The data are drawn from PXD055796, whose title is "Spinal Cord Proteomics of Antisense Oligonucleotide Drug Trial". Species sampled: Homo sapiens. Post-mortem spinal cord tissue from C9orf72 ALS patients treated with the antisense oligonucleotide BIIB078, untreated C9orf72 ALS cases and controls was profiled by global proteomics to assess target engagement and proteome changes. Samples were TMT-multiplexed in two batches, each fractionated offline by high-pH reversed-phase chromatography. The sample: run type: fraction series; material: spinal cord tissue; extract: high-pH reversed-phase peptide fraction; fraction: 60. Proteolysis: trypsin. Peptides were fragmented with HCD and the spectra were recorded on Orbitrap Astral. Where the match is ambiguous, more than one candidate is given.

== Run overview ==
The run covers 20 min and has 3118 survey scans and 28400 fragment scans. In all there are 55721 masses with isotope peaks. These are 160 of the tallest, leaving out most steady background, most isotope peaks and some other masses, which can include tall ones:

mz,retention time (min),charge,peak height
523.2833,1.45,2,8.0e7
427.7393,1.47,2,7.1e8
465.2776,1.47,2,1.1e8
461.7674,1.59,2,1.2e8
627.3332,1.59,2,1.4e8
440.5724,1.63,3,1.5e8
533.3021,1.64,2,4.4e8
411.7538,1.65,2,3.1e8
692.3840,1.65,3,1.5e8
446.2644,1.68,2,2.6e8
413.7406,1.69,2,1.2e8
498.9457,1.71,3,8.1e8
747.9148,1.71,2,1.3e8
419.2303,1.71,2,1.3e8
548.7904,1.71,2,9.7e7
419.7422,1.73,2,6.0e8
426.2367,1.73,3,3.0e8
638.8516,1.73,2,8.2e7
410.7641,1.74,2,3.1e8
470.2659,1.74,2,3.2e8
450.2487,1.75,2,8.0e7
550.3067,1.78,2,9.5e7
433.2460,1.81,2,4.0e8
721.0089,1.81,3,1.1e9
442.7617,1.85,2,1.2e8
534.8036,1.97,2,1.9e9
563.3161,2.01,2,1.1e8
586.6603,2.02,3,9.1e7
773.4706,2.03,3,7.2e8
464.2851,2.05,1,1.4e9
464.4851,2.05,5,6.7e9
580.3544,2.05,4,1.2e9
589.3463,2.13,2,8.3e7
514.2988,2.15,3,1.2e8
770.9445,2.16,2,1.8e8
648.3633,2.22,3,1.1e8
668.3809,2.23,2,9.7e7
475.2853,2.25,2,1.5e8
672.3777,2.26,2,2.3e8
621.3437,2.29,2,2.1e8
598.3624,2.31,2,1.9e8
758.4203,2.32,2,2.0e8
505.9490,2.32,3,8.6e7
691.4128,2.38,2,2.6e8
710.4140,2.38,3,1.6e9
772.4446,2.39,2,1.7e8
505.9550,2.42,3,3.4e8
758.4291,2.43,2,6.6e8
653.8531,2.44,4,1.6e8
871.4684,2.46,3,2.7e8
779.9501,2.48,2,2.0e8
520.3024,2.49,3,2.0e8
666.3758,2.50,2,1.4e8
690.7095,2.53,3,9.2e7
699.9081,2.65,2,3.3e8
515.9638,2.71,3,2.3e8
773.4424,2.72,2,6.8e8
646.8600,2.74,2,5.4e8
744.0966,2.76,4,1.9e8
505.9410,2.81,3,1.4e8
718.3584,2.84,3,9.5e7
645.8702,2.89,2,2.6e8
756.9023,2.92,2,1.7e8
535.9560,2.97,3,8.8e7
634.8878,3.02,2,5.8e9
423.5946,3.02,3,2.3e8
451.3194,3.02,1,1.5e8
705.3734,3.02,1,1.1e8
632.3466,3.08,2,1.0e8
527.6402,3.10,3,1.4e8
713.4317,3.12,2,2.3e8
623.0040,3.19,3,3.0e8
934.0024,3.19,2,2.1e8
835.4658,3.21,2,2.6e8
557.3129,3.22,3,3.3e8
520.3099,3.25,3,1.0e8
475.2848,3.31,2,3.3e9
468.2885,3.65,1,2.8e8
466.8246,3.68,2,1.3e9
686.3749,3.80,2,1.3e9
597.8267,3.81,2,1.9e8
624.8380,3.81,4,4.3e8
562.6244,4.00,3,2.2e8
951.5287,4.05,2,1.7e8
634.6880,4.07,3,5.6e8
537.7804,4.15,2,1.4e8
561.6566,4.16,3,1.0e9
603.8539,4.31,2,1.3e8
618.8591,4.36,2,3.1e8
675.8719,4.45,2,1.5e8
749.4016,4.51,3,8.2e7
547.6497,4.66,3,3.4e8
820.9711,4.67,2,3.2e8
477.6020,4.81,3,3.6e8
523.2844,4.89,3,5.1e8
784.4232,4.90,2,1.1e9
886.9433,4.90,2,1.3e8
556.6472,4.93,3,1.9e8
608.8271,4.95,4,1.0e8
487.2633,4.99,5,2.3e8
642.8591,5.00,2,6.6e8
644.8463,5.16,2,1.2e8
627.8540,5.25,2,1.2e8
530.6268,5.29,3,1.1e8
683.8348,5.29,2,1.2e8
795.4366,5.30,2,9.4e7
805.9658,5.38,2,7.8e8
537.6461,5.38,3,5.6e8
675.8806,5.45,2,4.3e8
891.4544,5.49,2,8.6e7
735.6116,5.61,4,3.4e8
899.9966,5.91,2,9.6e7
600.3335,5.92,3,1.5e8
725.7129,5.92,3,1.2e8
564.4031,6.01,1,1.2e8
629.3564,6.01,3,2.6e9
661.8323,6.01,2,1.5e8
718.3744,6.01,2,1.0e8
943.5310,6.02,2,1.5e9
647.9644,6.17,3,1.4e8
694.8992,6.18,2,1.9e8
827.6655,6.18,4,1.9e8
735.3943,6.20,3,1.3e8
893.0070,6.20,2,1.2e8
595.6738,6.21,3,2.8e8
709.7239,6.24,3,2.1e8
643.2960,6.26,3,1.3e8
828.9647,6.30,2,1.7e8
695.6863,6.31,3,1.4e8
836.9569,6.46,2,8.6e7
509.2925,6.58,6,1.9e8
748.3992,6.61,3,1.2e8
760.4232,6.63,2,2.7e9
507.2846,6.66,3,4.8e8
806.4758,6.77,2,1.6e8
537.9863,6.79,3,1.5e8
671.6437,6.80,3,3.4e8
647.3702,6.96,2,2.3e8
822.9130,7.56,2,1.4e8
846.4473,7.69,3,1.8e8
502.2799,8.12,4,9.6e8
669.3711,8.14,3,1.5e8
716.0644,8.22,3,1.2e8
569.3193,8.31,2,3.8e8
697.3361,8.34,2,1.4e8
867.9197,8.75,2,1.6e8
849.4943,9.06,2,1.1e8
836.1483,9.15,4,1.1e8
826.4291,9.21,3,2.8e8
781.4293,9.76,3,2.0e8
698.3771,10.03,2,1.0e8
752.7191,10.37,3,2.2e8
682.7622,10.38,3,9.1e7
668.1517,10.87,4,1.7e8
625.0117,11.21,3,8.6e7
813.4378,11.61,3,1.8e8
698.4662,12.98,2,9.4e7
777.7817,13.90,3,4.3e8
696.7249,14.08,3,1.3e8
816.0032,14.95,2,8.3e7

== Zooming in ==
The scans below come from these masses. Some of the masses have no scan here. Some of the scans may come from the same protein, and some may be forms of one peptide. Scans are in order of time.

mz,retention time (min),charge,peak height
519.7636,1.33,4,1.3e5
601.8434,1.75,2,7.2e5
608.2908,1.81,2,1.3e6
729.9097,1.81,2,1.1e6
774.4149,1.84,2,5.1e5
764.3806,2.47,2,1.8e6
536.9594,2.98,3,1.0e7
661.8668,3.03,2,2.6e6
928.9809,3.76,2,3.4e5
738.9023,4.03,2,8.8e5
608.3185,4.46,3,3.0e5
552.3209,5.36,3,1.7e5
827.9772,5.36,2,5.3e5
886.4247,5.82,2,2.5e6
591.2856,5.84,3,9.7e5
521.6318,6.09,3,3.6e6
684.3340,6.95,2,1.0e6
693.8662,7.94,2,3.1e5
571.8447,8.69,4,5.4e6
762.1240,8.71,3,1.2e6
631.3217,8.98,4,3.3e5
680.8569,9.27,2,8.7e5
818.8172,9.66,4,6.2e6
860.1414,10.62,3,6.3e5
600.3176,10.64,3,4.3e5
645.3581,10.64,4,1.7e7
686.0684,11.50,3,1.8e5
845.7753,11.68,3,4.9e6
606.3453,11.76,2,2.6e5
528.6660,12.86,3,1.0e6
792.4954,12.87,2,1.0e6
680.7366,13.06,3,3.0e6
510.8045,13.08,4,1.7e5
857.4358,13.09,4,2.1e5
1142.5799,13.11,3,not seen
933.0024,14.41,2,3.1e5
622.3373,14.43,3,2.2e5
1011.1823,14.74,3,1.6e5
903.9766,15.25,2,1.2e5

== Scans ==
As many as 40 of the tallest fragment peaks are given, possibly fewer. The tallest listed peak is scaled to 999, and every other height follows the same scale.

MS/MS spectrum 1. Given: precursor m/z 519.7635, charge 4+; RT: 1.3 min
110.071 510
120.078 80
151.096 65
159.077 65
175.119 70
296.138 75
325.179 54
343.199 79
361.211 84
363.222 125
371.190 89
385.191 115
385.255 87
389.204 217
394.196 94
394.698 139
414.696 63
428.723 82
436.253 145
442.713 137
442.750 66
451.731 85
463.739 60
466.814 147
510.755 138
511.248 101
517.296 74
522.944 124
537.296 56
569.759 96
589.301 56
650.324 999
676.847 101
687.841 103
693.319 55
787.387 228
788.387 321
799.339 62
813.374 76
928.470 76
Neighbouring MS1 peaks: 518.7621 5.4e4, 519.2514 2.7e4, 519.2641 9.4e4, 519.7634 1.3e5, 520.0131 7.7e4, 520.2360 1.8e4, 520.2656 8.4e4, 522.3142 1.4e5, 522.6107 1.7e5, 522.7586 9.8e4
Fragment assignments: 363.22 is y3 2+ +HHK[TMTpro] | 537.30 is y7 2+ | 687.84 is y10 2+ +GDE | 436.25 is b1 +[TMTpro]-M | 650.32 is y9-H2O 2+ | 371.19 is b4-H2O 2+ | 110.07 is H immonium
ID: [TMTpro]-MHEGDEGPGHHHK[TMTpro] (uncertain, 45%)
Source protein: Protein S100-A9 (S100A9, P06702), if the peptide is right

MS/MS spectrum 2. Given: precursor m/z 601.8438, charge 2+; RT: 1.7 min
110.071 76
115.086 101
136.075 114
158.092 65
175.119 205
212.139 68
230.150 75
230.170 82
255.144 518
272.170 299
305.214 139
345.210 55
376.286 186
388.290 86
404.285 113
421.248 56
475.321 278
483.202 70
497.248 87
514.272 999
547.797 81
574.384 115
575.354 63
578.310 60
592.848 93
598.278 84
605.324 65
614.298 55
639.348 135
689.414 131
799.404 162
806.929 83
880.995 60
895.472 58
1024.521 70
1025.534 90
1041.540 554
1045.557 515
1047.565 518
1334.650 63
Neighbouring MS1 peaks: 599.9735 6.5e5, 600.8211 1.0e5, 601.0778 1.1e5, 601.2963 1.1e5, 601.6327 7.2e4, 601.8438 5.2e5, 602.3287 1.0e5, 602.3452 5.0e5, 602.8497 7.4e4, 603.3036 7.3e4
Fragment assignments: 175.12 is y1 +R | 272.17 is y2 +P | 514.27 is y4 +NQ | 799.40 is y7 +AVD | 404.29 is b1 +[TMTpro]-V | 475.32 is b2 +A | 574.38 is b3 +V | 689.41 is b4 +D | 158.09 is y1-NH3 | 255.14 is y2-NH3 | 497.25 is y4-NH3 | 376.29 is a1 | 305.21 is whole tag
ID: [TMTpro]-VAVDNQPR (secure, 99%)
Source protein: Interferon-induced GTP-binding protein Mx2 (MX2, P20592)

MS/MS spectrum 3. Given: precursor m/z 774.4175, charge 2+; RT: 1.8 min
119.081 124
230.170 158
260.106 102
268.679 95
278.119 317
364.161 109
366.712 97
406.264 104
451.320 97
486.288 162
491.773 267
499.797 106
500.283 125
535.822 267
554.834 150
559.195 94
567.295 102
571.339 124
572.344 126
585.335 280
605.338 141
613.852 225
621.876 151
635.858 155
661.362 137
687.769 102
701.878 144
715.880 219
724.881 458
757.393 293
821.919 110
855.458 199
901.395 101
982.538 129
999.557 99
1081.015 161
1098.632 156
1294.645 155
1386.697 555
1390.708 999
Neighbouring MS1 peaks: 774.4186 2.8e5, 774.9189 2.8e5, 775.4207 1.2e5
Fragment assignments: 278.12 is y2 +C[Carbamidomethyl]V | 999.56 is b6 | 500.28 is b6 2+ | 1098.63 is b7 +V | 585.34 is b8 2+ +A | 635.86 is b9 2+ +T | 715.88 is b10 2+ +C[Carbamidomethyl] | 260.11 is y2-H2O | 572.34 is b2-NH3 | 982.54 is b6-NH3 | 491.77 is b6-NH3 2+
ID: [TMTpro]-QRPGQQVATC[Carbamidomethyl]V (secure, 99%)
Source protein: Cold shock domain-containing protein E1 (CSDE1, O75534)

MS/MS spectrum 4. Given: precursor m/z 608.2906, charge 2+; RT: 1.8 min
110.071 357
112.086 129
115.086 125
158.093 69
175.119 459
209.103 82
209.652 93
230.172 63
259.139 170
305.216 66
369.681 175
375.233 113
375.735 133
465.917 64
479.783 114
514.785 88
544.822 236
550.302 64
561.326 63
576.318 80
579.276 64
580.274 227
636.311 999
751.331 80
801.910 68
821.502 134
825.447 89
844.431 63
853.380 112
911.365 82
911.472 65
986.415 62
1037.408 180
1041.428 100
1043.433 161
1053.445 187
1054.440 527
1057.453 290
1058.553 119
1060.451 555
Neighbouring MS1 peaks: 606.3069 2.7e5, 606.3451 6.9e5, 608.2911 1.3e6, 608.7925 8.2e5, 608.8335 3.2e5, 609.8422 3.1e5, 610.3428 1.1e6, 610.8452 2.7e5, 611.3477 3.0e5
Fragment assignments: 175.12 is y1 +R | 636.31 is y5 | 751.33 is y6 +D | 580.27 is b2 +[TMTpro]-C[Carbamidomethyl]D | 853.38 is b4 +WS | 158.09 is y1-NH3 | 259.14 is y2-NH3 | 112.09 is R-NH3 immonium | 305.22 is whole tag
ID: [TMTpro]-C[Carbamidomethyl]DWSSTR (secure, 98%)
Source protein: Integrin alpha-V (ITGAV, P06756)

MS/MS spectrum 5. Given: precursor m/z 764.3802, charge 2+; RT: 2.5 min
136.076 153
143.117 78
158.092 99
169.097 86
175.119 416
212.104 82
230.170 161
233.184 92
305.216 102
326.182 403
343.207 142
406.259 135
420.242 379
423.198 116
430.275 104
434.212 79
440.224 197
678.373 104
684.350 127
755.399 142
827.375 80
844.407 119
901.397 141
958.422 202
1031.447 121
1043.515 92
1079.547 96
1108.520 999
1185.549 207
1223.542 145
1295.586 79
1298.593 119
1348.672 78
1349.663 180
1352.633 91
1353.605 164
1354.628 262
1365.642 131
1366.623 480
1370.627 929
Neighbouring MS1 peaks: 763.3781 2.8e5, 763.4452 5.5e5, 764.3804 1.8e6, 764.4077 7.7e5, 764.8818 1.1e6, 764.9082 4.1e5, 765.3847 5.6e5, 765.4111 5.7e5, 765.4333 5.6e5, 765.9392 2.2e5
Fragment assignments: 175.12 is y1 +R | 343.21 is y3 +PA | 844.41 is y8 | 1108.52 is y10 +YT | 420.24 is b1 +[TMTpro]-D | 684.35 is b3 +YT | 901.40 is b5 +GC[Carbamidomethyl] | 958.42 is b6 +G | 1185.55 is b8 +IN | 158.09 is y1-NH3 | 326.18 is y3-NH3 | 440.22 is y4-NH3 | 827.38 is y8-NH3 | 169.10 is int PA | 212.10 is int NP | 136.08 is Y immonium | 305.22 is whole tag
ID: [TMTpro]-DYTGC[Carbamidomethyl]GINPAR (secure, 99%)
Source protein: Aquaporin-1 (AQP1, P29972)

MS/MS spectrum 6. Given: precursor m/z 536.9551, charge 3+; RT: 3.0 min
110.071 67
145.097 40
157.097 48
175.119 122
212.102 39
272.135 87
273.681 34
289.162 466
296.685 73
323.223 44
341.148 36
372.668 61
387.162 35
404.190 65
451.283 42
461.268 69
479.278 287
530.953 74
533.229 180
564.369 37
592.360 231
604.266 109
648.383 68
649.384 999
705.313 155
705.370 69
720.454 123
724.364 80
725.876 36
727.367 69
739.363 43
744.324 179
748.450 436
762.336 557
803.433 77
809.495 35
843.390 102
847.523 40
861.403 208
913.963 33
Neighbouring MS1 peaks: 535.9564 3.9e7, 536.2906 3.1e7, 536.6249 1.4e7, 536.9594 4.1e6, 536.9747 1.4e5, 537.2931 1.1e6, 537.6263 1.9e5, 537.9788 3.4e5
Fragment assignments: 175.12 is y1 +R | 289.16 is y2 +N | 404.19 is y3 +D | 533.23 is y4 +E | 604.27 is y5 +A | 705.31 is y6 +T | 762.34 is y7 +G | 861.40 is y8 +V | 479.28 is b2 +[TMTpro]-SS | 592.36 is b3 +I | 649.38 is b4 +G | 748.45 is b5 +V | 847.52 is b6 +V | 272.14 is y2-NH3 | 387.16 is y3-NH3 | 744.32 is y7-H2O | 372.67 is y7-H2O 2+ | 843.39 is y8-H2O | 461.27 is b2-H2O | 451.28 is a2 | 564.37 is a3 | 720.45 is a5 | 530.95 is prec-H2O 3+ | 157.10 is int GV
ID: [TMTpro]-SSIGVVGTAEDNR (secure, 99%)
Source protein: D-dopachrome decarboxylase (DDT, P30046) (or a close relative)

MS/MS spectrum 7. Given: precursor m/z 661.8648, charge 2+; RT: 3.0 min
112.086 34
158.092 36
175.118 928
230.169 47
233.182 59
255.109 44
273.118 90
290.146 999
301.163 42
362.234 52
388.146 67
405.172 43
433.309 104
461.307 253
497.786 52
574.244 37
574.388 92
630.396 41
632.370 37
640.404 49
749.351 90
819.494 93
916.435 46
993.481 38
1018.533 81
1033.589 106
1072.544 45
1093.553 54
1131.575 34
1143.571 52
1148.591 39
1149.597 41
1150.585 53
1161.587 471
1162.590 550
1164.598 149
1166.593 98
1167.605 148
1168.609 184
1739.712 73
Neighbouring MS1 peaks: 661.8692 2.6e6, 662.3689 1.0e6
Fragment assignments: 175.12 is y1 +R | 290.15 is y2 +D | 405.17 is y3 +D | 749.35 is y7 | 362.23 is b1 +[TMTpro]-G | 461.31 is b2 +V | 574.39 is b3 +I | 819.49 is b6 +SAS | 1033.59 is b8 +VD | 1148.59 is b9 +D | 158.09 is y1-NH3 | 273.12 is y2-NH3 | 388.15 is y3-NH3 | 574.24 is y5-NH3 | 433.31 is a2 | 112.09 is R-NH3 immonium | 1149.60 is b9 isotope
ID: [TMTpro]-GVISASVDDR (secure, 99%)
Source protein: Glutamate--cysteine ligase catalytic subunit (GCLC, P48506)

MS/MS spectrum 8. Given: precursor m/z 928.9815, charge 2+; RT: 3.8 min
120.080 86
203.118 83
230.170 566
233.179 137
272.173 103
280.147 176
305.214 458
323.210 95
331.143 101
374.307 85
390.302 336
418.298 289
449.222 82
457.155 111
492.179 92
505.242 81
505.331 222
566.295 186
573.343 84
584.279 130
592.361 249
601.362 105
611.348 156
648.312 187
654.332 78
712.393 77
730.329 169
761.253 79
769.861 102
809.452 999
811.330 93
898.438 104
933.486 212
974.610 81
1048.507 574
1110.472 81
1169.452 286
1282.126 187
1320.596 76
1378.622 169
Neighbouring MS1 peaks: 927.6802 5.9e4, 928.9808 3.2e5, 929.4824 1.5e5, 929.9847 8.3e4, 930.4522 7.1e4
Fragment assignments: 611.35 is y2 +C[Carbamidomethyl]K[TMTpro] | 712.39 is y3 +T | 809.45 is y4 +P | 418.30 is b1 +[TMTpro]-L | 505.33 is b2 +S | 592.36 is b3 +S | 933.49 is b6 +PED | 1048.51 is b7 +D | 390.30 is a1 | 457.16 is int PEDD | 305.21 is whole tag
ID: [TMTpro]-LSSPEDDPTC[Carbamidomethyl]K[TMTpro] (secure, 99%)
Source protein: Dipeptidyl peptidase 8 (DPP8, Q6V1X1)

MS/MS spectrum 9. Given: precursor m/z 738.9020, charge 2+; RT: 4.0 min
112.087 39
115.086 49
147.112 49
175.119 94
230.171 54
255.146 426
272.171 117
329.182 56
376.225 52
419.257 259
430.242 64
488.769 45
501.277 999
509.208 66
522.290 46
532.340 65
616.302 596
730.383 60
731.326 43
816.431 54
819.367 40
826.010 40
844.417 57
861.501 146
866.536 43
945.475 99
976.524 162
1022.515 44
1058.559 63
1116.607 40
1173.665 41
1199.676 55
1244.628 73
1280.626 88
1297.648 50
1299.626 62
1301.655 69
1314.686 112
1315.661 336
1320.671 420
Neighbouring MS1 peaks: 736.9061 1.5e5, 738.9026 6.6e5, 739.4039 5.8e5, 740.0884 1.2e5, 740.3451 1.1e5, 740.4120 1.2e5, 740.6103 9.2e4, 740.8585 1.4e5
Fragment assignments: 175.12 is y1 +R | 272.17 is y2 +P | 430.24 is y4 +SA | 501.28 is y5 +A | 616.30 is y6 +D | 731.33 is y7 +D | 844.42 is y8 +L | 945.48 is y9 +T | 1058.56 is y10 +I | 419.26 is b1 +[TMTpro]-N | 532.34 is b2 +I | 861.50 is b5 +TLD | 976.52 is b6 +D | 255.15 is y2-NH3 | 730.38 is prec-NH3 2+ | 112.09 is R-NH3 immonium
ID: [TMTpro]-NITLDDASAPR (secure, 99%)
Source protein: Cold shock domain-containing protein E1 (CSDE1, O75534)

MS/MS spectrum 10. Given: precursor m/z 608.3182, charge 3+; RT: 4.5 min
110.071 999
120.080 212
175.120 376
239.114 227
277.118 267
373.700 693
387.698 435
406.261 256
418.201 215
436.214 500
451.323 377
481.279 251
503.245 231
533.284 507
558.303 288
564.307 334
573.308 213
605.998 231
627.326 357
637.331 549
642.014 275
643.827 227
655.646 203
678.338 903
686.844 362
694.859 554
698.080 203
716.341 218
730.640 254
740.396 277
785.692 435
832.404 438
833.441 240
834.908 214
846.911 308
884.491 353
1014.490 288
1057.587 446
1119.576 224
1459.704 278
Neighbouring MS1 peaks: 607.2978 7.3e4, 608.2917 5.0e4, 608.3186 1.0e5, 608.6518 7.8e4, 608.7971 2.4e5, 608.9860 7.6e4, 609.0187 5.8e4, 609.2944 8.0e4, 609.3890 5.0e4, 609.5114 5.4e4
Fragment assignments: 175.12 is y1 +R | 678.34 is y5 | 406.26 is b1 +[TMTpro]-T | 573.31 is b7 2+ | 694.86 is b9 2+ +WG | 564.31 is b7-H2O 2+
ID: [TMTpro]-TIREPEDWGPYR (probable, 90%)
Source protein: Spermatogenesis-associated protein 33 (SPATA33, Q96N06)

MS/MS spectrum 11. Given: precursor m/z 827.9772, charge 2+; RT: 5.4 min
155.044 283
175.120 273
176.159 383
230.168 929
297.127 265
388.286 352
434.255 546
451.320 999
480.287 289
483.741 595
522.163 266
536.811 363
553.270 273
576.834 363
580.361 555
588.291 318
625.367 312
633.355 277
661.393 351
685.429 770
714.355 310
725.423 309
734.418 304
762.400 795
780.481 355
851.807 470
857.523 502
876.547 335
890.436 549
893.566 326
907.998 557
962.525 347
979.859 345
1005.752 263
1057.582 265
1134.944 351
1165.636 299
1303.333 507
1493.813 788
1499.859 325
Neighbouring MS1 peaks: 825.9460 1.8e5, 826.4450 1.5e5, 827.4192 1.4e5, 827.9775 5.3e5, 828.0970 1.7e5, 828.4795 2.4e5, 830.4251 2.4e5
Fragment assignments: 451.32 is y1 +K[TMTpro] | 580.36 is y2 +E | 780.48 is y4 +SL | 893.57 is y5 +L | 434.26 is b1 +[TMTpro]-E | 633.36 is b3 +AQ | 762.40 is b4 +E | 962.53 is b6 +LS | 876.55 is y5-NH3 | 1057.58 is b7-H2O
ID: [TMTpro]-EAQELSLEK[TMTpro] (secure, 99%)
Source protein: TraB domain-containing protein (TRABD, Q9H4I3)

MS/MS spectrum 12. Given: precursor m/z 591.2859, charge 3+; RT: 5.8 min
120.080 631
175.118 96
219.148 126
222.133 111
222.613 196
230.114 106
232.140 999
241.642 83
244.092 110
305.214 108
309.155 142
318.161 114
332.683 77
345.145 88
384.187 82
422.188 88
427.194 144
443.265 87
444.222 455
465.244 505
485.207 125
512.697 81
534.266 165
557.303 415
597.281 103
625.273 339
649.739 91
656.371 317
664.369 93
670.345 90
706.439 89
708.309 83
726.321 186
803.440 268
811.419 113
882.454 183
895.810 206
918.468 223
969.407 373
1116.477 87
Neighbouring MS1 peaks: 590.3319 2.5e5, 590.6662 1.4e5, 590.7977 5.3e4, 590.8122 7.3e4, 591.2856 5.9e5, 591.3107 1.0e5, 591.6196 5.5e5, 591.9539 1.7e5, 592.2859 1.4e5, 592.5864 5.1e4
Fragment assignments: 175.12 is y1 +R | 232.14 is y2 +G | 444.22 is y4 +PD | 222.61 is y4 2+ | 557.30 is y5 +L | 656.37 is y6 +V | 803.44 is y7 +F | 918.47 is y8 +D | 465.24 is b1 +[TMTpro]-C[Carbamidomethyl] | 625.27 is b2 +C[Carbamidomethyl] | 726.32 is b3 +T | 969.41 is b5 +QD | 1116.48 is b6 +F | 427.19 is y4-NH3 | 708.31 is b3-H2O | 597.28 is a2 | 230.11 is int TQ | 244.09 is int QD | 120.08 is F immonium | 305.21 is whole tag
ID: [TMTpro]-C[Carbamidomethyl]C[Carbamidomethyl]TQDFVLPDGR (secure, 99%)
Source protein: Cytochrome P450 4F11 (CYP4F11, Q9HBI6)

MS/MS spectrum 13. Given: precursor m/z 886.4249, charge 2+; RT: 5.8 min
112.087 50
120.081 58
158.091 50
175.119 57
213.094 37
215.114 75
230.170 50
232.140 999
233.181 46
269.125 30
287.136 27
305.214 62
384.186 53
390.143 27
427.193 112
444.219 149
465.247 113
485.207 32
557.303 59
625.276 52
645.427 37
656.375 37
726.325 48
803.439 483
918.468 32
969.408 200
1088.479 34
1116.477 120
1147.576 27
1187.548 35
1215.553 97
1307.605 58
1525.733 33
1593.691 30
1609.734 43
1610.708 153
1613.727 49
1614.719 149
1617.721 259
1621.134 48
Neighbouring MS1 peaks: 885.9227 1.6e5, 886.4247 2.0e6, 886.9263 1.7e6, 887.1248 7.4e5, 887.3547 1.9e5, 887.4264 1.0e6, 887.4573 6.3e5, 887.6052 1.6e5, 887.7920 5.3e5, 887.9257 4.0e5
The same neutral mass as scan 12, at another charge and at about the same time. The peaks in common include scan 12's b6, y1, y2, y4, y5, y6, y7 and y8.
Fragment assignments: 175.12 is y1 +R | 232.14 is y2 +G | 444.22 is y4 +PD | 557.30 is y5 +L | 656.38 is y6 +V | 803.44 is y7 +F | 918.47 is y8 +D | 1147.58 is y10 +TQ | 1307.61 is y11 +C[Carbamidomethyl] | 465.25 is b1 +[TMTpro]-C[Carbamidomethyl] | 625.28 is b2 +C[Carbamidomethyl] | 726.33 is b3 +T | 969.41 is b5 +QD | 1116.48 is b6 +F | 1215.55 is b7 +V | 158.09 is y1-NH3 | 215.11 is y2-NH3 | 427.19 is y4-NH3 | 1088.48 is a6 | 1187.55 is a7 | 390.14 is int C[Carbamidomethyl]TQ | 112.09 is R-NH3 immonium | 120.08 is F immonium | 305.21 is whole tag
ID: [TMTpro]-C[Carbamidomethyl]C[Carbamidomethyl]TQDFVLPDGR (secure, 99%)
Source protein: Cytochrome P450 4F11 (CYP4F11, Q9HBI6)

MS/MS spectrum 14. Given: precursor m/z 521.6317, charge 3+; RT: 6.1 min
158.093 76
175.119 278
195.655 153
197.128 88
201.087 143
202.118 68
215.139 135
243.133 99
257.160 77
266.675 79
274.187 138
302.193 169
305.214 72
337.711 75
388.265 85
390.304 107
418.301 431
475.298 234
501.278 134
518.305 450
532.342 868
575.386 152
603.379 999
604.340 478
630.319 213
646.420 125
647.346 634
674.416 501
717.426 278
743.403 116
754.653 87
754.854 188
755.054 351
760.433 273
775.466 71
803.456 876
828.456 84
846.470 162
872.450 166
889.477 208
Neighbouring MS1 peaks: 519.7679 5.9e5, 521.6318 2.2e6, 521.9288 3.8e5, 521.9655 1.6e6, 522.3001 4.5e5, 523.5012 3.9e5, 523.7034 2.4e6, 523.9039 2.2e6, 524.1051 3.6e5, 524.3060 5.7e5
Fragment assignments: 175.12 is y1 +R | 274.19 is y2 +V | 518.31 is y4 +SR[Deamidated] | 647.35 is y5 +E | 760.43 is y6 +I | 889.48 is y7 +E | 418.30 is b1 +[TMTpro]-I | 532.34 is b2 +N | 603.38 is b3 +A | 674.42 is b4 +A | 803.46 is b5 +E | 158.09 is y1-NH3 | 257.16 is y2-NH3 | 501.28 is y4-NH3 | 630.32 is y5-NH3 | 743.40 is y6-NH3 | 872.45 is y7-NH3 | 390.30 is a1 | 575.39 is a3 | 646.42 is a4 | 775.47 is a5 | 201.09 is int AE | 215.14 is int EI-CO | 243.13 is int EI | 305.21 is whole tag
ID: [TMTpro]-INAAEIESR[Deamidated]VR (probable, 90%)
Source protein: Tyrosine-protein phosphatase non-receptor type 11 (PTPN11, Q06124)

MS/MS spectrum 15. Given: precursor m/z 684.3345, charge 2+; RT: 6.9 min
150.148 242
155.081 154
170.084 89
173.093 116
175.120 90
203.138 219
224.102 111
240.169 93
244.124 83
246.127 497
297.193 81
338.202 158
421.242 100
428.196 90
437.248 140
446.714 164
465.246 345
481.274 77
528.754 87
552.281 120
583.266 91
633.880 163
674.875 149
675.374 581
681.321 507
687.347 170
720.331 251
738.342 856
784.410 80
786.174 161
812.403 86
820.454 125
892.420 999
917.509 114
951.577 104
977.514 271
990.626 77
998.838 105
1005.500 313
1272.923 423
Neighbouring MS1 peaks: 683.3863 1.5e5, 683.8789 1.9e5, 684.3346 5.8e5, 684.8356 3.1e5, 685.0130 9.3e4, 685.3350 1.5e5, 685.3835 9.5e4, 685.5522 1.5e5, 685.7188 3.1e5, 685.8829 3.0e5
Fragment assignments: 203.14 is y2 +LA | 687.35 is y7 | 465.25 is b1 +[TMTpro]-C[Carbamidomethyl] | 552.28 is b2 +S | 681.32 is b3 +E | 738.34 is b4 +G | 892.42 is b6 +PG | 1005.50 is b7 +L | 720.33 is b4-H2O | 437.25 is a1 | 155.08 is int GP | 428.20 is int PGLC[Carbamidomethyl]
ID: [TMTpro]-C[Carbamidomethyl]SEGPGLC[Carbamidomethyl]LA (secure, 99%)
Source protein: Deaminated glutathione amidase (NIT1, Q86X76)

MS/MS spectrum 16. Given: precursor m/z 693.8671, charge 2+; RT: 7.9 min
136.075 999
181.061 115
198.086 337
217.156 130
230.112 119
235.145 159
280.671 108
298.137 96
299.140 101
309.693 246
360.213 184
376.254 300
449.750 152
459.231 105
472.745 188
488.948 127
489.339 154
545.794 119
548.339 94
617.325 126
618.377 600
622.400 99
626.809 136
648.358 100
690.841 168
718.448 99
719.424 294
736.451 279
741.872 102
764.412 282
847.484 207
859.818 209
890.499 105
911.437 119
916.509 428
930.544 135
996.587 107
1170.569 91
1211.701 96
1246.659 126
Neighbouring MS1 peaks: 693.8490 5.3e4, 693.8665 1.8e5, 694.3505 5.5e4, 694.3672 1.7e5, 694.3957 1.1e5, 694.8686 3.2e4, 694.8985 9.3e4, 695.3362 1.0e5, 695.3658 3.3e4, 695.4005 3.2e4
Fragment assignments: 217.16 is y2 +VV | 376.25 is b1 +[TMTpro]-A | 489.34 is b2 +I | 618.38 is b3 +E | 719.42 is b4 +T | 847.48 is b5 +Q | 1170.57 is b7 +C[Carbamidomethyl]Y | 136.08 is Y immonium
ID: [TMTpro]-AIETQC[Carbamidomethyl]YVV (secure, 99%)
Source protein: Deaminated glutathione amidase (NIT1, Q86X76)

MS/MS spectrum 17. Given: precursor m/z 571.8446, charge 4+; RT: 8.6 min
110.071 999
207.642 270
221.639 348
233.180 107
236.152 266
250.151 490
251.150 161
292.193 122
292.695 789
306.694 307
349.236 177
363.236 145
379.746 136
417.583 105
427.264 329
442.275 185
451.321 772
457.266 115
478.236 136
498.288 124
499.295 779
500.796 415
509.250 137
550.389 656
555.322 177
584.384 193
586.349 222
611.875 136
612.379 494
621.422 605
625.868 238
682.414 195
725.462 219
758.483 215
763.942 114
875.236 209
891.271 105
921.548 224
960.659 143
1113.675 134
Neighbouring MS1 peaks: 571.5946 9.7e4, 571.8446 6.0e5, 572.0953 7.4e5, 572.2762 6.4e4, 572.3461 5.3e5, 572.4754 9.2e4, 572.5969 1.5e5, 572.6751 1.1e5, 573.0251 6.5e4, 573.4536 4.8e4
Fragment assignments: 451.32 is y1 +K[TMTpro] | 550.39 is y2 +V | 621.42 is y3 +A | 758.48 is y4 +H | 379.75 is y4 2+ | 921.55 is y5 +Y | 586.35 is y7 2+ +HI | 442.28 is b1 +[TMTpro]-H | 221.64 is b1 2+ | 499.30 is b2 +G | 250.15 is b2 2+ | 612.38 is b3 +I | 306.69 is b3 2+ | 725.46 is b4 +L | 363.24 is b4 2+ | 427.26 is b5 2+ +Q | 500.80 is b6 2+ +F | 1113.68 is b7 +L | 625.87 is b8 2+ +H | 417.58 is b8 3+ | 682.41 is b9 2+ +I | 763.94 is b10 2+ +Y | 555.32 is b11 3+ +H | 584.38 is a3 | 251.15 is int LH | 110.07 is H immonium
ID: [TMTpro]-HGILQFLHIYHAVK[TMTpro] (secure, 99%)
Source protein: Glutamate--cysteine ligase catalytic subunit (GCLC, P48506)

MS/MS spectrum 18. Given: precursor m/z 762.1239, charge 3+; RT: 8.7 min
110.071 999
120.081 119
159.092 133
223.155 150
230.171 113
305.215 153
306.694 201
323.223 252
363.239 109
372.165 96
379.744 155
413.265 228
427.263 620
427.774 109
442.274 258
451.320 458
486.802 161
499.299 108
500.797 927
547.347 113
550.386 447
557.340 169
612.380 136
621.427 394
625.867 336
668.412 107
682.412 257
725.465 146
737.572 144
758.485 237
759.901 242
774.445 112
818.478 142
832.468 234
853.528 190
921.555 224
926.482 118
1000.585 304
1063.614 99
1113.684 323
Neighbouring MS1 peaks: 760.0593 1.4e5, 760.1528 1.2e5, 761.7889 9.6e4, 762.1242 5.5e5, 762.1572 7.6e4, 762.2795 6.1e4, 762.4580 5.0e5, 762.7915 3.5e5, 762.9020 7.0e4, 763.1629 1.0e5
Same neutral mass as scan 17, at another charge and at about the same time. Recurring here: scan 17's b8 2+, b9 2+, y1, y2, y3, y4, y4 2+ and y5.
Fragment assignments: 451.32 is y1 +K[TMTpro] | 550.39 is y2 +V | 621.43 is y3 +A | 758.49 is y4 +H | 379.74 is y4 2+ | 921.56 is y5 +Y | 442.27 is b1 +[TMTpro]-H | 499.30 is b2 +G | 612.38 is b3 +I | 306.69 is b3 2+ | 725.47 is b4 +L | 363.24 is b4 2+ | 853.53 is b5 +Q | 427.26 is b5 2+ | 1000.59 is b6 +F | 500.80 is b6 2+ | 1113.68 is b7 +L | 557.34 is b7 2+ | 625.87 is b8 2+ +H | 682.41 is b9 2+ +I | 832.47 is b11 2+ +YH | 372.17 is int YHA | 110.07 is H immonium | 120.08 is F immonium | 305.22 is whole tag
ID: [TMTpro]-HGILQFLHIYHAVK[TMTpro] (secure, 99%)
Source protein: Glutamate--cysteine ligase catalytic subunit (GCLC, P48506)

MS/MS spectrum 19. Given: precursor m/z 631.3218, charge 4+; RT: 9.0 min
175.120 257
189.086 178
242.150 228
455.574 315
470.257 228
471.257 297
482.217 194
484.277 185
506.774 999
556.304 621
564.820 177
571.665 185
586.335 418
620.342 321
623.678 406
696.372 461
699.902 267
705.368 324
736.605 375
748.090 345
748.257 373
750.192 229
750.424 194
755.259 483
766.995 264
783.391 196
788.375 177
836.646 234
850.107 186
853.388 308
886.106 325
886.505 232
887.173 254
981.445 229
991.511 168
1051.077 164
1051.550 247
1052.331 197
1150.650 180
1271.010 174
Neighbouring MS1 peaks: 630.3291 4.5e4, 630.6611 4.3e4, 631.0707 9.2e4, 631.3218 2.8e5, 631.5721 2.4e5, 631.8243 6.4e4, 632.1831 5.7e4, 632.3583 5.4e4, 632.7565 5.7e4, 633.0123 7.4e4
Fragment assignments: none
ID: no confident match

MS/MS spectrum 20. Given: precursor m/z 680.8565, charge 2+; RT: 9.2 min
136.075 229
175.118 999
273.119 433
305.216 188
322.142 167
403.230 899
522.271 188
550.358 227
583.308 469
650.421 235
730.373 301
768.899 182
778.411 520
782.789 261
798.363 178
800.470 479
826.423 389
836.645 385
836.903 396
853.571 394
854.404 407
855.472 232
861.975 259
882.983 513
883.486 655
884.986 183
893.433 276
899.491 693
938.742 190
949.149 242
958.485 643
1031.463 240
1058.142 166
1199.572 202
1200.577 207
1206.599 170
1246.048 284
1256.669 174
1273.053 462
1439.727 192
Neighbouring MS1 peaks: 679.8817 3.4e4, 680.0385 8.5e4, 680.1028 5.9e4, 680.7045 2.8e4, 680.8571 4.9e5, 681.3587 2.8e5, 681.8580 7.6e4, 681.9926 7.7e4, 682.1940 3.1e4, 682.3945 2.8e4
Fragment assignments: 175.12 is y1 +R | 403.23 is y3 +LD | 778.41 is y6 +FID | 893.43 is y7 +D | 583.31 is b2 +[TMTpro]-YD | 730.37 is b3 +F | 958.49 is b5 +ID | 273.12 is y2-NH3 | 136.08 is Y immonium | 305.22 is whole tag
ID: [TMTpro]-YDFIDLDR (secure, 99%)
Source protein: Dipeptidyl peptidase 8 (DPP8, Q6V1X1)

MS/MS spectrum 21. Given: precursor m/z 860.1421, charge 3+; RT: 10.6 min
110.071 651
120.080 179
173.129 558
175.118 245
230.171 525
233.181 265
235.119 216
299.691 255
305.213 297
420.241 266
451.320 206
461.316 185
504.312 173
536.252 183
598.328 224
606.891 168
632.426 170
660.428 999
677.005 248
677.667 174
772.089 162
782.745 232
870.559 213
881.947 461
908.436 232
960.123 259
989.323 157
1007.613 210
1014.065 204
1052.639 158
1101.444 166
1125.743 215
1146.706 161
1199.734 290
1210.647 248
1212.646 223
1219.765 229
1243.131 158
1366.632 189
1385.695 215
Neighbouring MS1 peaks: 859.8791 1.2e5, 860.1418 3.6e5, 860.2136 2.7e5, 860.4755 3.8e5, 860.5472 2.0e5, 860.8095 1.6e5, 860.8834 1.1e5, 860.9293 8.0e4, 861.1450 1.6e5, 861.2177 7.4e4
Fragment assignments: 451.32 is y1 +K[TMTpro] | 606.89 is y5 2+ | 420.24 is b1 +[TMTpro]-D | 908.44 is b5 | 1366.63 is b9 | 305.21 is whole tag
ID: [TMTpro]-DIMEDTIEDK[TMTpro]LDTK[TMTpro] (probable, 90%)
Source protein: Syntaxin-binding protein 1 (STXBP1, P61764)

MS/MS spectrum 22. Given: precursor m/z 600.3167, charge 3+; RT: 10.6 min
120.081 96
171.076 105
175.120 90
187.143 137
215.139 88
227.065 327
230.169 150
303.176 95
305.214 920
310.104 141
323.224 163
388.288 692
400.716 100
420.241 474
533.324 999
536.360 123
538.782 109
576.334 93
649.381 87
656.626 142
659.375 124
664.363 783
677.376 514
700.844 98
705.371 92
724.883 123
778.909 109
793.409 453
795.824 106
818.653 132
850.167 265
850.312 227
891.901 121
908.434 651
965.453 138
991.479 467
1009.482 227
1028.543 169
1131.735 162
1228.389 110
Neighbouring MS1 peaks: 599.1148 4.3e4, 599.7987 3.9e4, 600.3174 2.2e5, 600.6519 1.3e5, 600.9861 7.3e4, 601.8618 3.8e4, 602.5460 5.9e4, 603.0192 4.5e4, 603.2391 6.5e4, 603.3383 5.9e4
Fragment assignments: 677.38 is y3 +ED[Dehydrated]K[TMTpro] | 420.24 is b1 +[TMTpro]-D | 533.32 is b2 +I | 664.36 is b3 +M | 793.41 is b4 +E | 908.43 is b5 +D | 1009.48 is b6 +T | 659.38 is y3-H2O | 991.48 is b6-H2O | 187.14 is int TI-CO | 215.14 is int TI | 227.07 is int ED[Dehydrated] | 305.21 is whole tag
ID: [TMTpro]-DIMEDTIED[Dehydrated]K[TMTpro] (uncertain, 50%) / [TMTpro]-DIMEDTIE[Dehydrated]DK[TMTpro] (uncertain, 40%)
Source protein: Syntaxin-binding protein 1 (STXBP1, P61764)

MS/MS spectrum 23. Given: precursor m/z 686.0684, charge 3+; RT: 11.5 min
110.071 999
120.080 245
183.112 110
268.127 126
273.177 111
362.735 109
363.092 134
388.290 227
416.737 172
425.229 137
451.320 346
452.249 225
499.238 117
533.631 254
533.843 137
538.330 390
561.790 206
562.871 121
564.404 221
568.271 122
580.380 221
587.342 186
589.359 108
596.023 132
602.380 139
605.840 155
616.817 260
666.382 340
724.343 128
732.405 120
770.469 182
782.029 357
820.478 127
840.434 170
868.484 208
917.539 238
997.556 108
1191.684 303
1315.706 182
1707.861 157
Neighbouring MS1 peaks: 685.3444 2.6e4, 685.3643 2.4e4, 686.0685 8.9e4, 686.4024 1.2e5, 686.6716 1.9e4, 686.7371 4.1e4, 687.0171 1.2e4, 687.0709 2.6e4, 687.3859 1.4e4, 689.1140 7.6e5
Fragment assignments: 451.32 is y1 +K[TMTpro] | 564.40 is y2 +L | 538.33 is y6 2+ | 452.25 is b1 +[TMTpro]-M[Oxidation] | 666.38 is b3 +LT | 602.38 is b3-CH4SO | 770.47 is b5-CH4SO | 917.54 is b6-CH4SO | 1315.71 is b9-CH4SO | 110.07 is H immonium | 120.08 is F immonium
ID: [TMTpro]-M[Oxidation]LTPAFHFNILK[TMTpro] (probable, 90%)
Source protein: Cytochrome P450 4F11 (CYP4F11, Q9HBI6) (or a close relative)

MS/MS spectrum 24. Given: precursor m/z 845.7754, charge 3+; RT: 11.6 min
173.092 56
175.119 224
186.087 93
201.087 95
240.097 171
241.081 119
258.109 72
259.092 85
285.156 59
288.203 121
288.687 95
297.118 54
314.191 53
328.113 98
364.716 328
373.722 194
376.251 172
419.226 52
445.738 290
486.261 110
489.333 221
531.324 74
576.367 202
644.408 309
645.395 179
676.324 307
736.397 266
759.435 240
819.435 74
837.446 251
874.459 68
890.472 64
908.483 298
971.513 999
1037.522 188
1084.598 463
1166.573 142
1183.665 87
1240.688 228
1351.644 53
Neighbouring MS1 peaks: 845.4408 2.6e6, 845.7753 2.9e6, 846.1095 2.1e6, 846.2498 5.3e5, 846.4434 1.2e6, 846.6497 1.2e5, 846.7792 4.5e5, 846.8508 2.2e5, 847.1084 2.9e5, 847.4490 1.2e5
Fragment assignments: 175.12 is y1 +R | 288.20 is y2 +L | 376.25 is b1 +[TMTpro]-A | 489.33 is b2 +L | 576.37 is b3 +S
ID: [TMTpro]-ALSDMQVC[Carbamidomethyl]LFQEREHVLR (probable, 85%)
Source protein: Coiled-coil domain-containing protein 77 (CCDC77, Q9BR77)

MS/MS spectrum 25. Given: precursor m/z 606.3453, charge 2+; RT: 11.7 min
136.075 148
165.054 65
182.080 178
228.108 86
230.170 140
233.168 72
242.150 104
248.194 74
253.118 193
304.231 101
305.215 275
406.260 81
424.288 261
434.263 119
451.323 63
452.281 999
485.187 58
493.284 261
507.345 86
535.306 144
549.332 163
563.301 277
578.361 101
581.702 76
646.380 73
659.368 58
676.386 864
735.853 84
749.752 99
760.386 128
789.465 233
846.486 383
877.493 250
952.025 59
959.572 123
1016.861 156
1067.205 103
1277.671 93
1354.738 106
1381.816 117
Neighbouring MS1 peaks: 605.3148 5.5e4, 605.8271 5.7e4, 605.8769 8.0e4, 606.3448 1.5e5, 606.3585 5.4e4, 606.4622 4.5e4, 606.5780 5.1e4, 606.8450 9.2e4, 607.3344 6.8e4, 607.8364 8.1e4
Fragment assignments: 182.08 is y1 +Y | 253.12 is y2 +A | 434.26 is b1 +[TMTpro]-E | 563.30 is b2 +E | 676.39 is b3 +L | 789.47 is b4 +I | 846.49 is b5 +G | 959.57 is b6 +I | 406.26 is a1 | 535.31 is a2 | 242.15 is int GIA | 136.08 is Y immonium | 305.22 is whole tag
ID: [TMTpro]-EELIGIAY (secure, 99%)
Source protein: Fermitin family homolog 2 (FERMT2, Q96AC1)

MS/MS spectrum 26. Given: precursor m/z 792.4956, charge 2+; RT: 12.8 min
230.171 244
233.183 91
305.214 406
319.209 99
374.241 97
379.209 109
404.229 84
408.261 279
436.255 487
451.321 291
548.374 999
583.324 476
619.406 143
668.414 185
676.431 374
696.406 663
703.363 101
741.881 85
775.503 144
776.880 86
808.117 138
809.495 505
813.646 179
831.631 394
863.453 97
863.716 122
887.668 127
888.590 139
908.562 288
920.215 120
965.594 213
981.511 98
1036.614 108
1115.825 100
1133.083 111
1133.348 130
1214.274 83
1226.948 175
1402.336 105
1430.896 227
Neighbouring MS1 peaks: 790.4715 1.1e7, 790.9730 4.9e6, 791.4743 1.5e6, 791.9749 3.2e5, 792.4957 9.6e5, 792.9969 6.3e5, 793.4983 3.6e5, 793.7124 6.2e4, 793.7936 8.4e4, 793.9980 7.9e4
Fragment assignments: 451.32 is y1 +K[TMTpro] | 548.37 is y2 +P | 619.41 is y3 +A | 676.43 is y4 +G | 775.50 is y5 +V | 888.59 is y6 +L | 436.26 is b1 +[TMTpro]-M | 583.32 is b2 +F | 696.41 is b3 +L | 809.50 is b4 +L | 908.56 is b5 +V | 965.59 is b6 +G | 1036.61 is b7 +A | 408.26 is a1 | 668.41 is a3 | 305.21 is whole tag
ID: [TMTpro]-MFLLVGAPK[TMTpro] (secure, 99%)
Source protein: Integrin alpha-V (ITGAV, P06756)

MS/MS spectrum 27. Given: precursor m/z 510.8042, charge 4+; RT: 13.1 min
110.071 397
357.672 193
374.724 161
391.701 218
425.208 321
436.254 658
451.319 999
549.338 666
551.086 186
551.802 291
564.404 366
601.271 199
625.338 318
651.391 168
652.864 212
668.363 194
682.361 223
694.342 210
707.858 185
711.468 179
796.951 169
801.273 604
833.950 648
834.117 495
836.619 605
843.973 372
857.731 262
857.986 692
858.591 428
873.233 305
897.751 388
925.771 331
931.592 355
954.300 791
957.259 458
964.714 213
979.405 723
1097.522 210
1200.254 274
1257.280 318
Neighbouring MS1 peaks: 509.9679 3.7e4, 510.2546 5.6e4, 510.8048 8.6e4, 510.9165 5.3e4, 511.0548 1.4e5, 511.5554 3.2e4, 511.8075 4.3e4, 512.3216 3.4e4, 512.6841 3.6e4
Against scan 23, the neutral mass is about 16.00 Da lighter. Shared peaks include scan 23's y1 and y2. Shifted by that mass: that scan's b1 to 436.25.
Fragment assignments: 451.32 is y1 +K[TMTpro] | 564.40 is y2 +L | 436.25 is b1 +[TMTpro]-M | 549.34 is b2 +L | 551.80 is b7 2+ | 625.34 is b8 2+ +F | 682.36 is b9 2+ +N | 110.07 is H immonium
ID: [TMTpro]-MLTPAFHFNILK[TMTpro] (secure, 99%)
Source protein: Cytochrome P450 4F11 (CYP4F11, Q9HBI6) (or a close relative)

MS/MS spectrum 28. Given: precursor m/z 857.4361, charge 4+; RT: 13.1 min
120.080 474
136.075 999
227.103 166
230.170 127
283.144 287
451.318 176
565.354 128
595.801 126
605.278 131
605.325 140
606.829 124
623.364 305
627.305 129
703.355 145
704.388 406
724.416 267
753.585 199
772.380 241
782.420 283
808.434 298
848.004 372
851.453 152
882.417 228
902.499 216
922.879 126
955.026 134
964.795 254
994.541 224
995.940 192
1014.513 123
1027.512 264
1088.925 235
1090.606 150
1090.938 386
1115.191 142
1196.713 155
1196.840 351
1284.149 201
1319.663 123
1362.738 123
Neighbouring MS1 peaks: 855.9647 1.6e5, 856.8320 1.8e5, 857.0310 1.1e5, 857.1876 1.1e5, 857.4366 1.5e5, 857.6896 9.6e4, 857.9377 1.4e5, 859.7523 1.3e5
Fragment assignments: 451.32 is y1 +K[TMTpro] | 623.36 is y3 +GD | 724.42 is y4 +T | 605.33 is b3 +[TMTpro]-NGE | 704.39 is b4 +V | 851.45 is b5 +F | 1014.51 is b6 +Y | 120.08 is F immonium | 136.08 is Y immonium
ID: [TMTpro]-NGEVFYLTYTPEDVEGNVQLETGDK[TMTpro] with an M+1 precursor (probable, 90%)
Source protein: Cold shock domain-containing protein E1 (CSDE1, O75534)

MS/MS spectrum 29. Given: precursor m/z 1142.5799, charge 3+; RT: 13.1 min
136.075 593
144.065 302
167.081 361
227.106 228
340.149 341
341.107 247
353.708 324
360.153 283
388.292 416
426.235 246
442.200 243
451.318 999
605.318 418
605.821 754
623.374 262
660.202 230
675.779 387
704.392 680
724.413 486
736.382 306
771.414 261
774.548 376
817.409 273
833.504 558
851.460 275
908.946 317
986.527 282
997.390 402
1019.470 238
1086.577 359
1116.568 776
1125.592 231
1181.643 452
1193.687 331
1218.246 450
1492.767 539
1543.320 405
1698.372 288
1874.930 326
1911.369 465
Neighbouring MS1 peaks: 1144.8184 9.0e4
Fragment assignments: 451.32 is y1 +K[TMTpro] | 623.37 is y3 +GD | 724.41 is y4 +T | 1193.69 is y8 | 605.32 is b3 +[TMTpro]-NGE | 704.39 is b4 +V | 851.46 is b5 +F | 1492.77 is b10 | 353.71 is y4-H2O 2+ | 136.08 is Y immonium
ID: [TMTpro]-NGEVFYLTYTPEDVEGNVQLETGDK[TMTpro] (probable, 90%)
Source protein: Cold shock domain-containing protein E1 (CSDE1, O75534)

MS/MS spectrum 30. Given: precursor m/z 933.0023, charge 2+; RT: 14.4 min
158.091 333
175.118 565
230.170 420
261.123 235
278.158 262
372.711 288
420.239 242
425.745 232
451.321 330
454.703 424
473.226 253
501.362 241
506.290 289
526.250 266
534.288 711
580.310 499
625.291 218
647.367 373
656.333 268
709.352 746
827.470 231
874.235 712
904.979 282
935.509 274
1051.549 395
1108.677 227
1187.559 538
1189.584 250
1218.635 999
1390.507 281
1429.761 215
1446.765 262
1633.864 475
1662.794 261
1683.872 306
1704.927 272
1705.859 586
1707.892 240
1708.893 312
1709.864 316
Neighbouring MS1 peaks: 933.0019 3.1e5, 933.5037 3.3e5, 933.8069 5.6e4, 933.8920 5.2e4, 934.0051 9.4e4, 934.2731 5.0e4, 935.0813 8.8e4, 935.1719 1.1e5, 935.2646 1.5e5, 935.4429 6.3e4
Fragment assignments: 175.12 is y1 +R | 580.31 is y4 +YLE | 709.35 is y5 +E | 1218.64 is y10 | 420.24 is b1 +[TMTpro]-D | 534.29 is b2 +N | 647.37 is b3 +I | 158.09 is y1-NH3 | 506.29 is a2
ID: [TMTpro]-DNIPALVEEYLER (secure, 99%)
Source protein: Activating signal cointegrator 1 complex subunit 2 (ASCC2, Q9H1I8)

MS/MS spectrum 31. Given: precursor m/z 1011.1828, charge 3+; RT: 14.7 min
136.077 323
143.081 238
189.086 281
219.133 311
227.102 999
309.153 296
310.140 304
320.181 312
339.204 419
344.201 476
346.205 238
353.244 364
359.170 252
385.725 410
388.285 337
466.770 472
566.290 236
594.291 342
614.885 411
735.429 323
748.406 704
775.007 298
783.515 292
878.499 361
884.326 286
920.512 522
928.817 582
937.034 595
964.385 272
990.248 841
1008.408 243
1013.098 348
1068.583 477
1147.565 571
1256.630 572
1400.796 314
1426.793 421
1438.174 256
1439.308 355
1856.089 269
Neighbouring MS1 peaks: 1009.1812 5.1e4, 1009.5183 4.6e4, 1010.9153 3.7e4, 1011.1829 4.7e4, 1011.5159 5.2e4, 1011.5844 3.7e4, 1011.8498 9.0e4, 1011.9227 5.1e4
Fragment assignments: 219.13 is y2 +SI | 320.18 is y3 +T | 1256.63 is b9 | 136.08 is Y immonium
ID: [TMTpro]-GLETTATYDPETQEFILNSPTVTSI (uncertain, 60%)
Source protein: Peroxisomal acyl-coenzyme A oxidase 1 (ACOX1, Q15067), if the peptide is right

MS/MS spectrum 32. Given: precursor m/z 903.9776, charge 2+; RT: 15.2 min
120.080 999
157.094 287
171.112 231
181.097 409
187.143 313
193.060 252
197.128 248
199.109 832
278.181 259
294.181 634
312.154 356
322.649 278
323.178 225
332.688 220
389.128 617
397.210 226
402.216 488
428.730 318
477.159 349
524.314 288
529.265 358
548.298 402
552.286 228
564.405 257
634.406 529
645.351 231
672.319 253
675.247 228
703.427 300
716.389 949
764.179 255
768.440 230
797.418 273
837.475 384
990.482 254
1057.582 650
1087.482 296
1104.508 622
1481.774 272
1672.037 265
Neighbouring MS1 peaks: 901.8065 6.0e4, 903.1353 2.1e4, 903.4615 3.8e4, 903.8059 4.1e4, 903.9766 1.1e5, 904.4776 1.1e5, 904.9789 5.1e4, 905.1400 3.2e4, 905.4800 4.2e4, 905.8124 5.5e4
Fragment assignments: 548.30 is b2 +[TMTpro]-NE | 645.35 is b3 +P | 716.39 is b4 +A | 1104.51 is b8 | 1087.48 is b8-NH3 | 389.13 is int SADD | 120.08 is F immonium
ID: [TMTpro]-NEPASADDFLPTLI (uncertain, 45%)
Source protein: Rab5 GDP/GTP exchange factor (RABGEF1, Q9UJ41), if the peptide is right

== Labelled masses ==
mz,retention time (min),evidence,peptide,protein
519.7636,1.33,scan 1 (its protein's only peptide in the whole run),[TMTpro]-MHEGDEGPGHHHK[TMTpro] (only a guess),"S100A9, if the peptide is right (rests on one peptide)"
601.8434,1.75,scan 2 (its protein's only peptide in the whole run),[TMTpro]-VAVDNQPR,MX2 (rests on one peptide)
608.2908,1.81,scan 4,[TMTpro]-C[Carbamidomethyl]DWSSTR,ITGAV
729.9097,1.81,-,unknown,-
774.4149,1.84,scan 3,[TMTpro]-QRPGQQVATC[Carbamidomethyl]V,CSDE1
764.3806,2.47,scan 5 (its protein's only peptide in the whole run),[TMTpro]-DYTGC[Carbamidomethyl]GINPAR,AQP1 (rests on one peptide)
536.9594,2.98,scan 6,[TMTpro]-SSIGVVGTAEDNR,DDT (or a close relative)
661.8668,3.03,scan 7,[TMTpro]-GVISASVDDR,GCLC
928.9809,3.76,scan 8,[TMTpro]-LSSPEDDPTC[Carbamidomethyl]K[TMTpro],DPP8
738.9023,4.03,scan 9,[TMTpro]-NITLDDASAPR,CSDE1
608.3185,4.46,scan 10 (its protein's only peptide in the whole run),[TMTpro]-TIREPEDWGPYR,SPATA33 (rests on one peptide)
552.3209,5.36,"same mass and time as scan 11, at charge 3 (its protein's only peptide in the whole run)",[TMTpro]-EAQELSLEK[TMTpro],TRABD (rests on one peptide)
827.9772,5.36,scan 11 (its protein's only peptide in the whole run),[TMTpro]-EAQELSLEK[TMTpro],TRABD (rests on one peptide)
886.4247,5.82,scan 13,[TMTpro]-C[Carbamidomethyl]C[Carbamidomethyl]TQDFVLPDGR,CYP4F11
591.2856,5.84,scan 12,[TMTpro]-C[Carbamidomethyl]C[Carbamidomethyl]TQDFVLPDGR,CYP4F11
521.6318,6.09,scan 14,[TMTpro]-INAAEIESR[Deamidated]VR,PTPN11
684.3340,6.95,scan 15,[TMTpro]-C[Carbamidomethyl]SEGPGLC[Carbamidomethyl]LA,NIT1
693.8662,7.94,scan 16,[TMTpro]-AIETQC[Carbamidomethyl]YVV,NIT1
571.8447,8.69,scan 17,[TMTpro]-HGILQFLHIYHAVK[TMTpro],GCLC
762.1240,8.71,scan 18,[TMTpro]-HGILQFLHIYHAVK[TMTpro],GCLC
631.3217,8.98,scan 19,unknown,-
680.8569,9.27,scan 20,[TMTpro]-YDFIDLDR,DPP8
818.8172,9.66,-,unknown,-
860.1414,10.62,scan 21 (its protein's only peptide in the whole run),[TMTpro]-DIMEDTIEDK[TMTpro]LDTK[TMTpro],STXBP1 (rests on one peptide)
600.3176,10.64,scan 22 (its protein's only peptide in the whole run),[TMTpro]-DIMEDTIED[Dehydrated]K[TMTpro] (site uncertain),STXBP1 (rests on one peptide)
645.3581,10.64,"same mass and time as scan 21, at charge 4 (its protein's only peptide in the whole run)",[TMTpro]-DIMEDTIEDK[TMTpro]LDTK[TMTpro],STXBP1 (rests on one peptide)
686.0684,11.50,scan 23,[TMTpro]-M[Oxidation]LTPAFHFNILK[TMTpro],CYP4F11 (or a close relative)
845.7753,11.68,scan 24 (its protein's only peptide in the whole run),[TMTpro]-ALSDMQVC[Carbamidomethyl]LFQEREHVLR,CCDC77 (rests on one peptide)
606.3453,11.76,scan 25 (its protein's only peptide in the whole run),[TMTpro]-EELIGIAY,FERMT2 (rests on one peptide)
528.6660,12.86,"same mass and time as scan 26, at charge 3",[TMTpro]-MFLLVGAPK[TMTpro],ITGAV
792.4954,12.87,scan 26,[TMTpro]-MFLLVGAPK[TMTpro],ITGAV
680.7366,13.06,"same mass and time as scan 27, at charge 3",[TMTpro]-MLTPAFHFNILK[TMTpro],CYP4F11 (or a close relative)
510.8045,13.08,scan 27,[TMTpro]-MLTPAFHFNILK[TMTpro],CYP4F11 (or a close relative)
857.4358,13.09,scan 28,[TMTpro]-NGEVFYLTYTPEDVEGNVQLETGDK[TMTpro] with an M+1 precursor,CSDE1
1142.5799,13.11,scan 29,[TMTpro]-NGEVFYLTYTPEDVEGNVQLETGDK[TMTpro],CSDE1
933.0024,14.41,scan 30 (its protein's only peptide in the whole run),[TMTpro]-DNIPALVEEYLER,ASCC2 (rests on one peptide)
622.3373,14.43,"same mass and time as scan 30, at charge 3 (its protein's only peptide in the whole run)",[TMTpro]-DNIPALVEEYLER,ASCC2 (rests on one peptide)
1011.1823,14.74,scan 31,[TMTpro]-GLETTATYDPETQEFILNSPTVTSI (uncertain),"ACOX1, if the peptide is right"
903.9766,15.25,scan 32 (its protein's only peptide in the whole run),[TMTpro]-NEPASADDFLPTLI (only a guess),"RABGEF1, if the peptide is right (rests on one peptide)"

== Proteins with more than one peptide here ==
- Scans 3, 9, 28 and 29: 3 peptides of Cold shock domain-containing protein E1 (CSDE1, O75534). These scans cover residues 133-157, 497-507 and 759-769 of its 798 residues.
- Scans 4 and 26: 2 peptides of Integrin alpha-V (ITGAV, P06756). These scans cover residues 64-72 and 89-95 of its 1048 residues.
- Scans 7, 17 and 18: 2 peptides of Glutamate--cysteine ligase catalytic subunit (GCLC, P48506). These scans cover residues 25-38 and 298-307 of its 637 residues.
- Scans 8 and 20: 2 peptides of Dipeptidyl peptidase 8 (DPP8, Q6V1X1). These scans cover residues 602-612 and 741-748 of its 898 residues.
- Scans 12, 13, 23 and 27: 2 peptides of Cytochrome P450 4F11 (CYP4F11, Q9HBI6). These scans cover residues 150-161 and 401-412 of its 524 residues. 1 of the peptides could also come from a close relative.
- Scans 15 and 16: 2 peptides of Deaminated glutathione amidase (NIT1, Q86X76). These scans cover residues 246-254 and 285-294 of its 327 residues.
- Scans 21 and 22: 2 peptides of Syntaxin-binding protein 1 (STXBP1, P61764). These scans cover residues 484-497 of its 594 residues.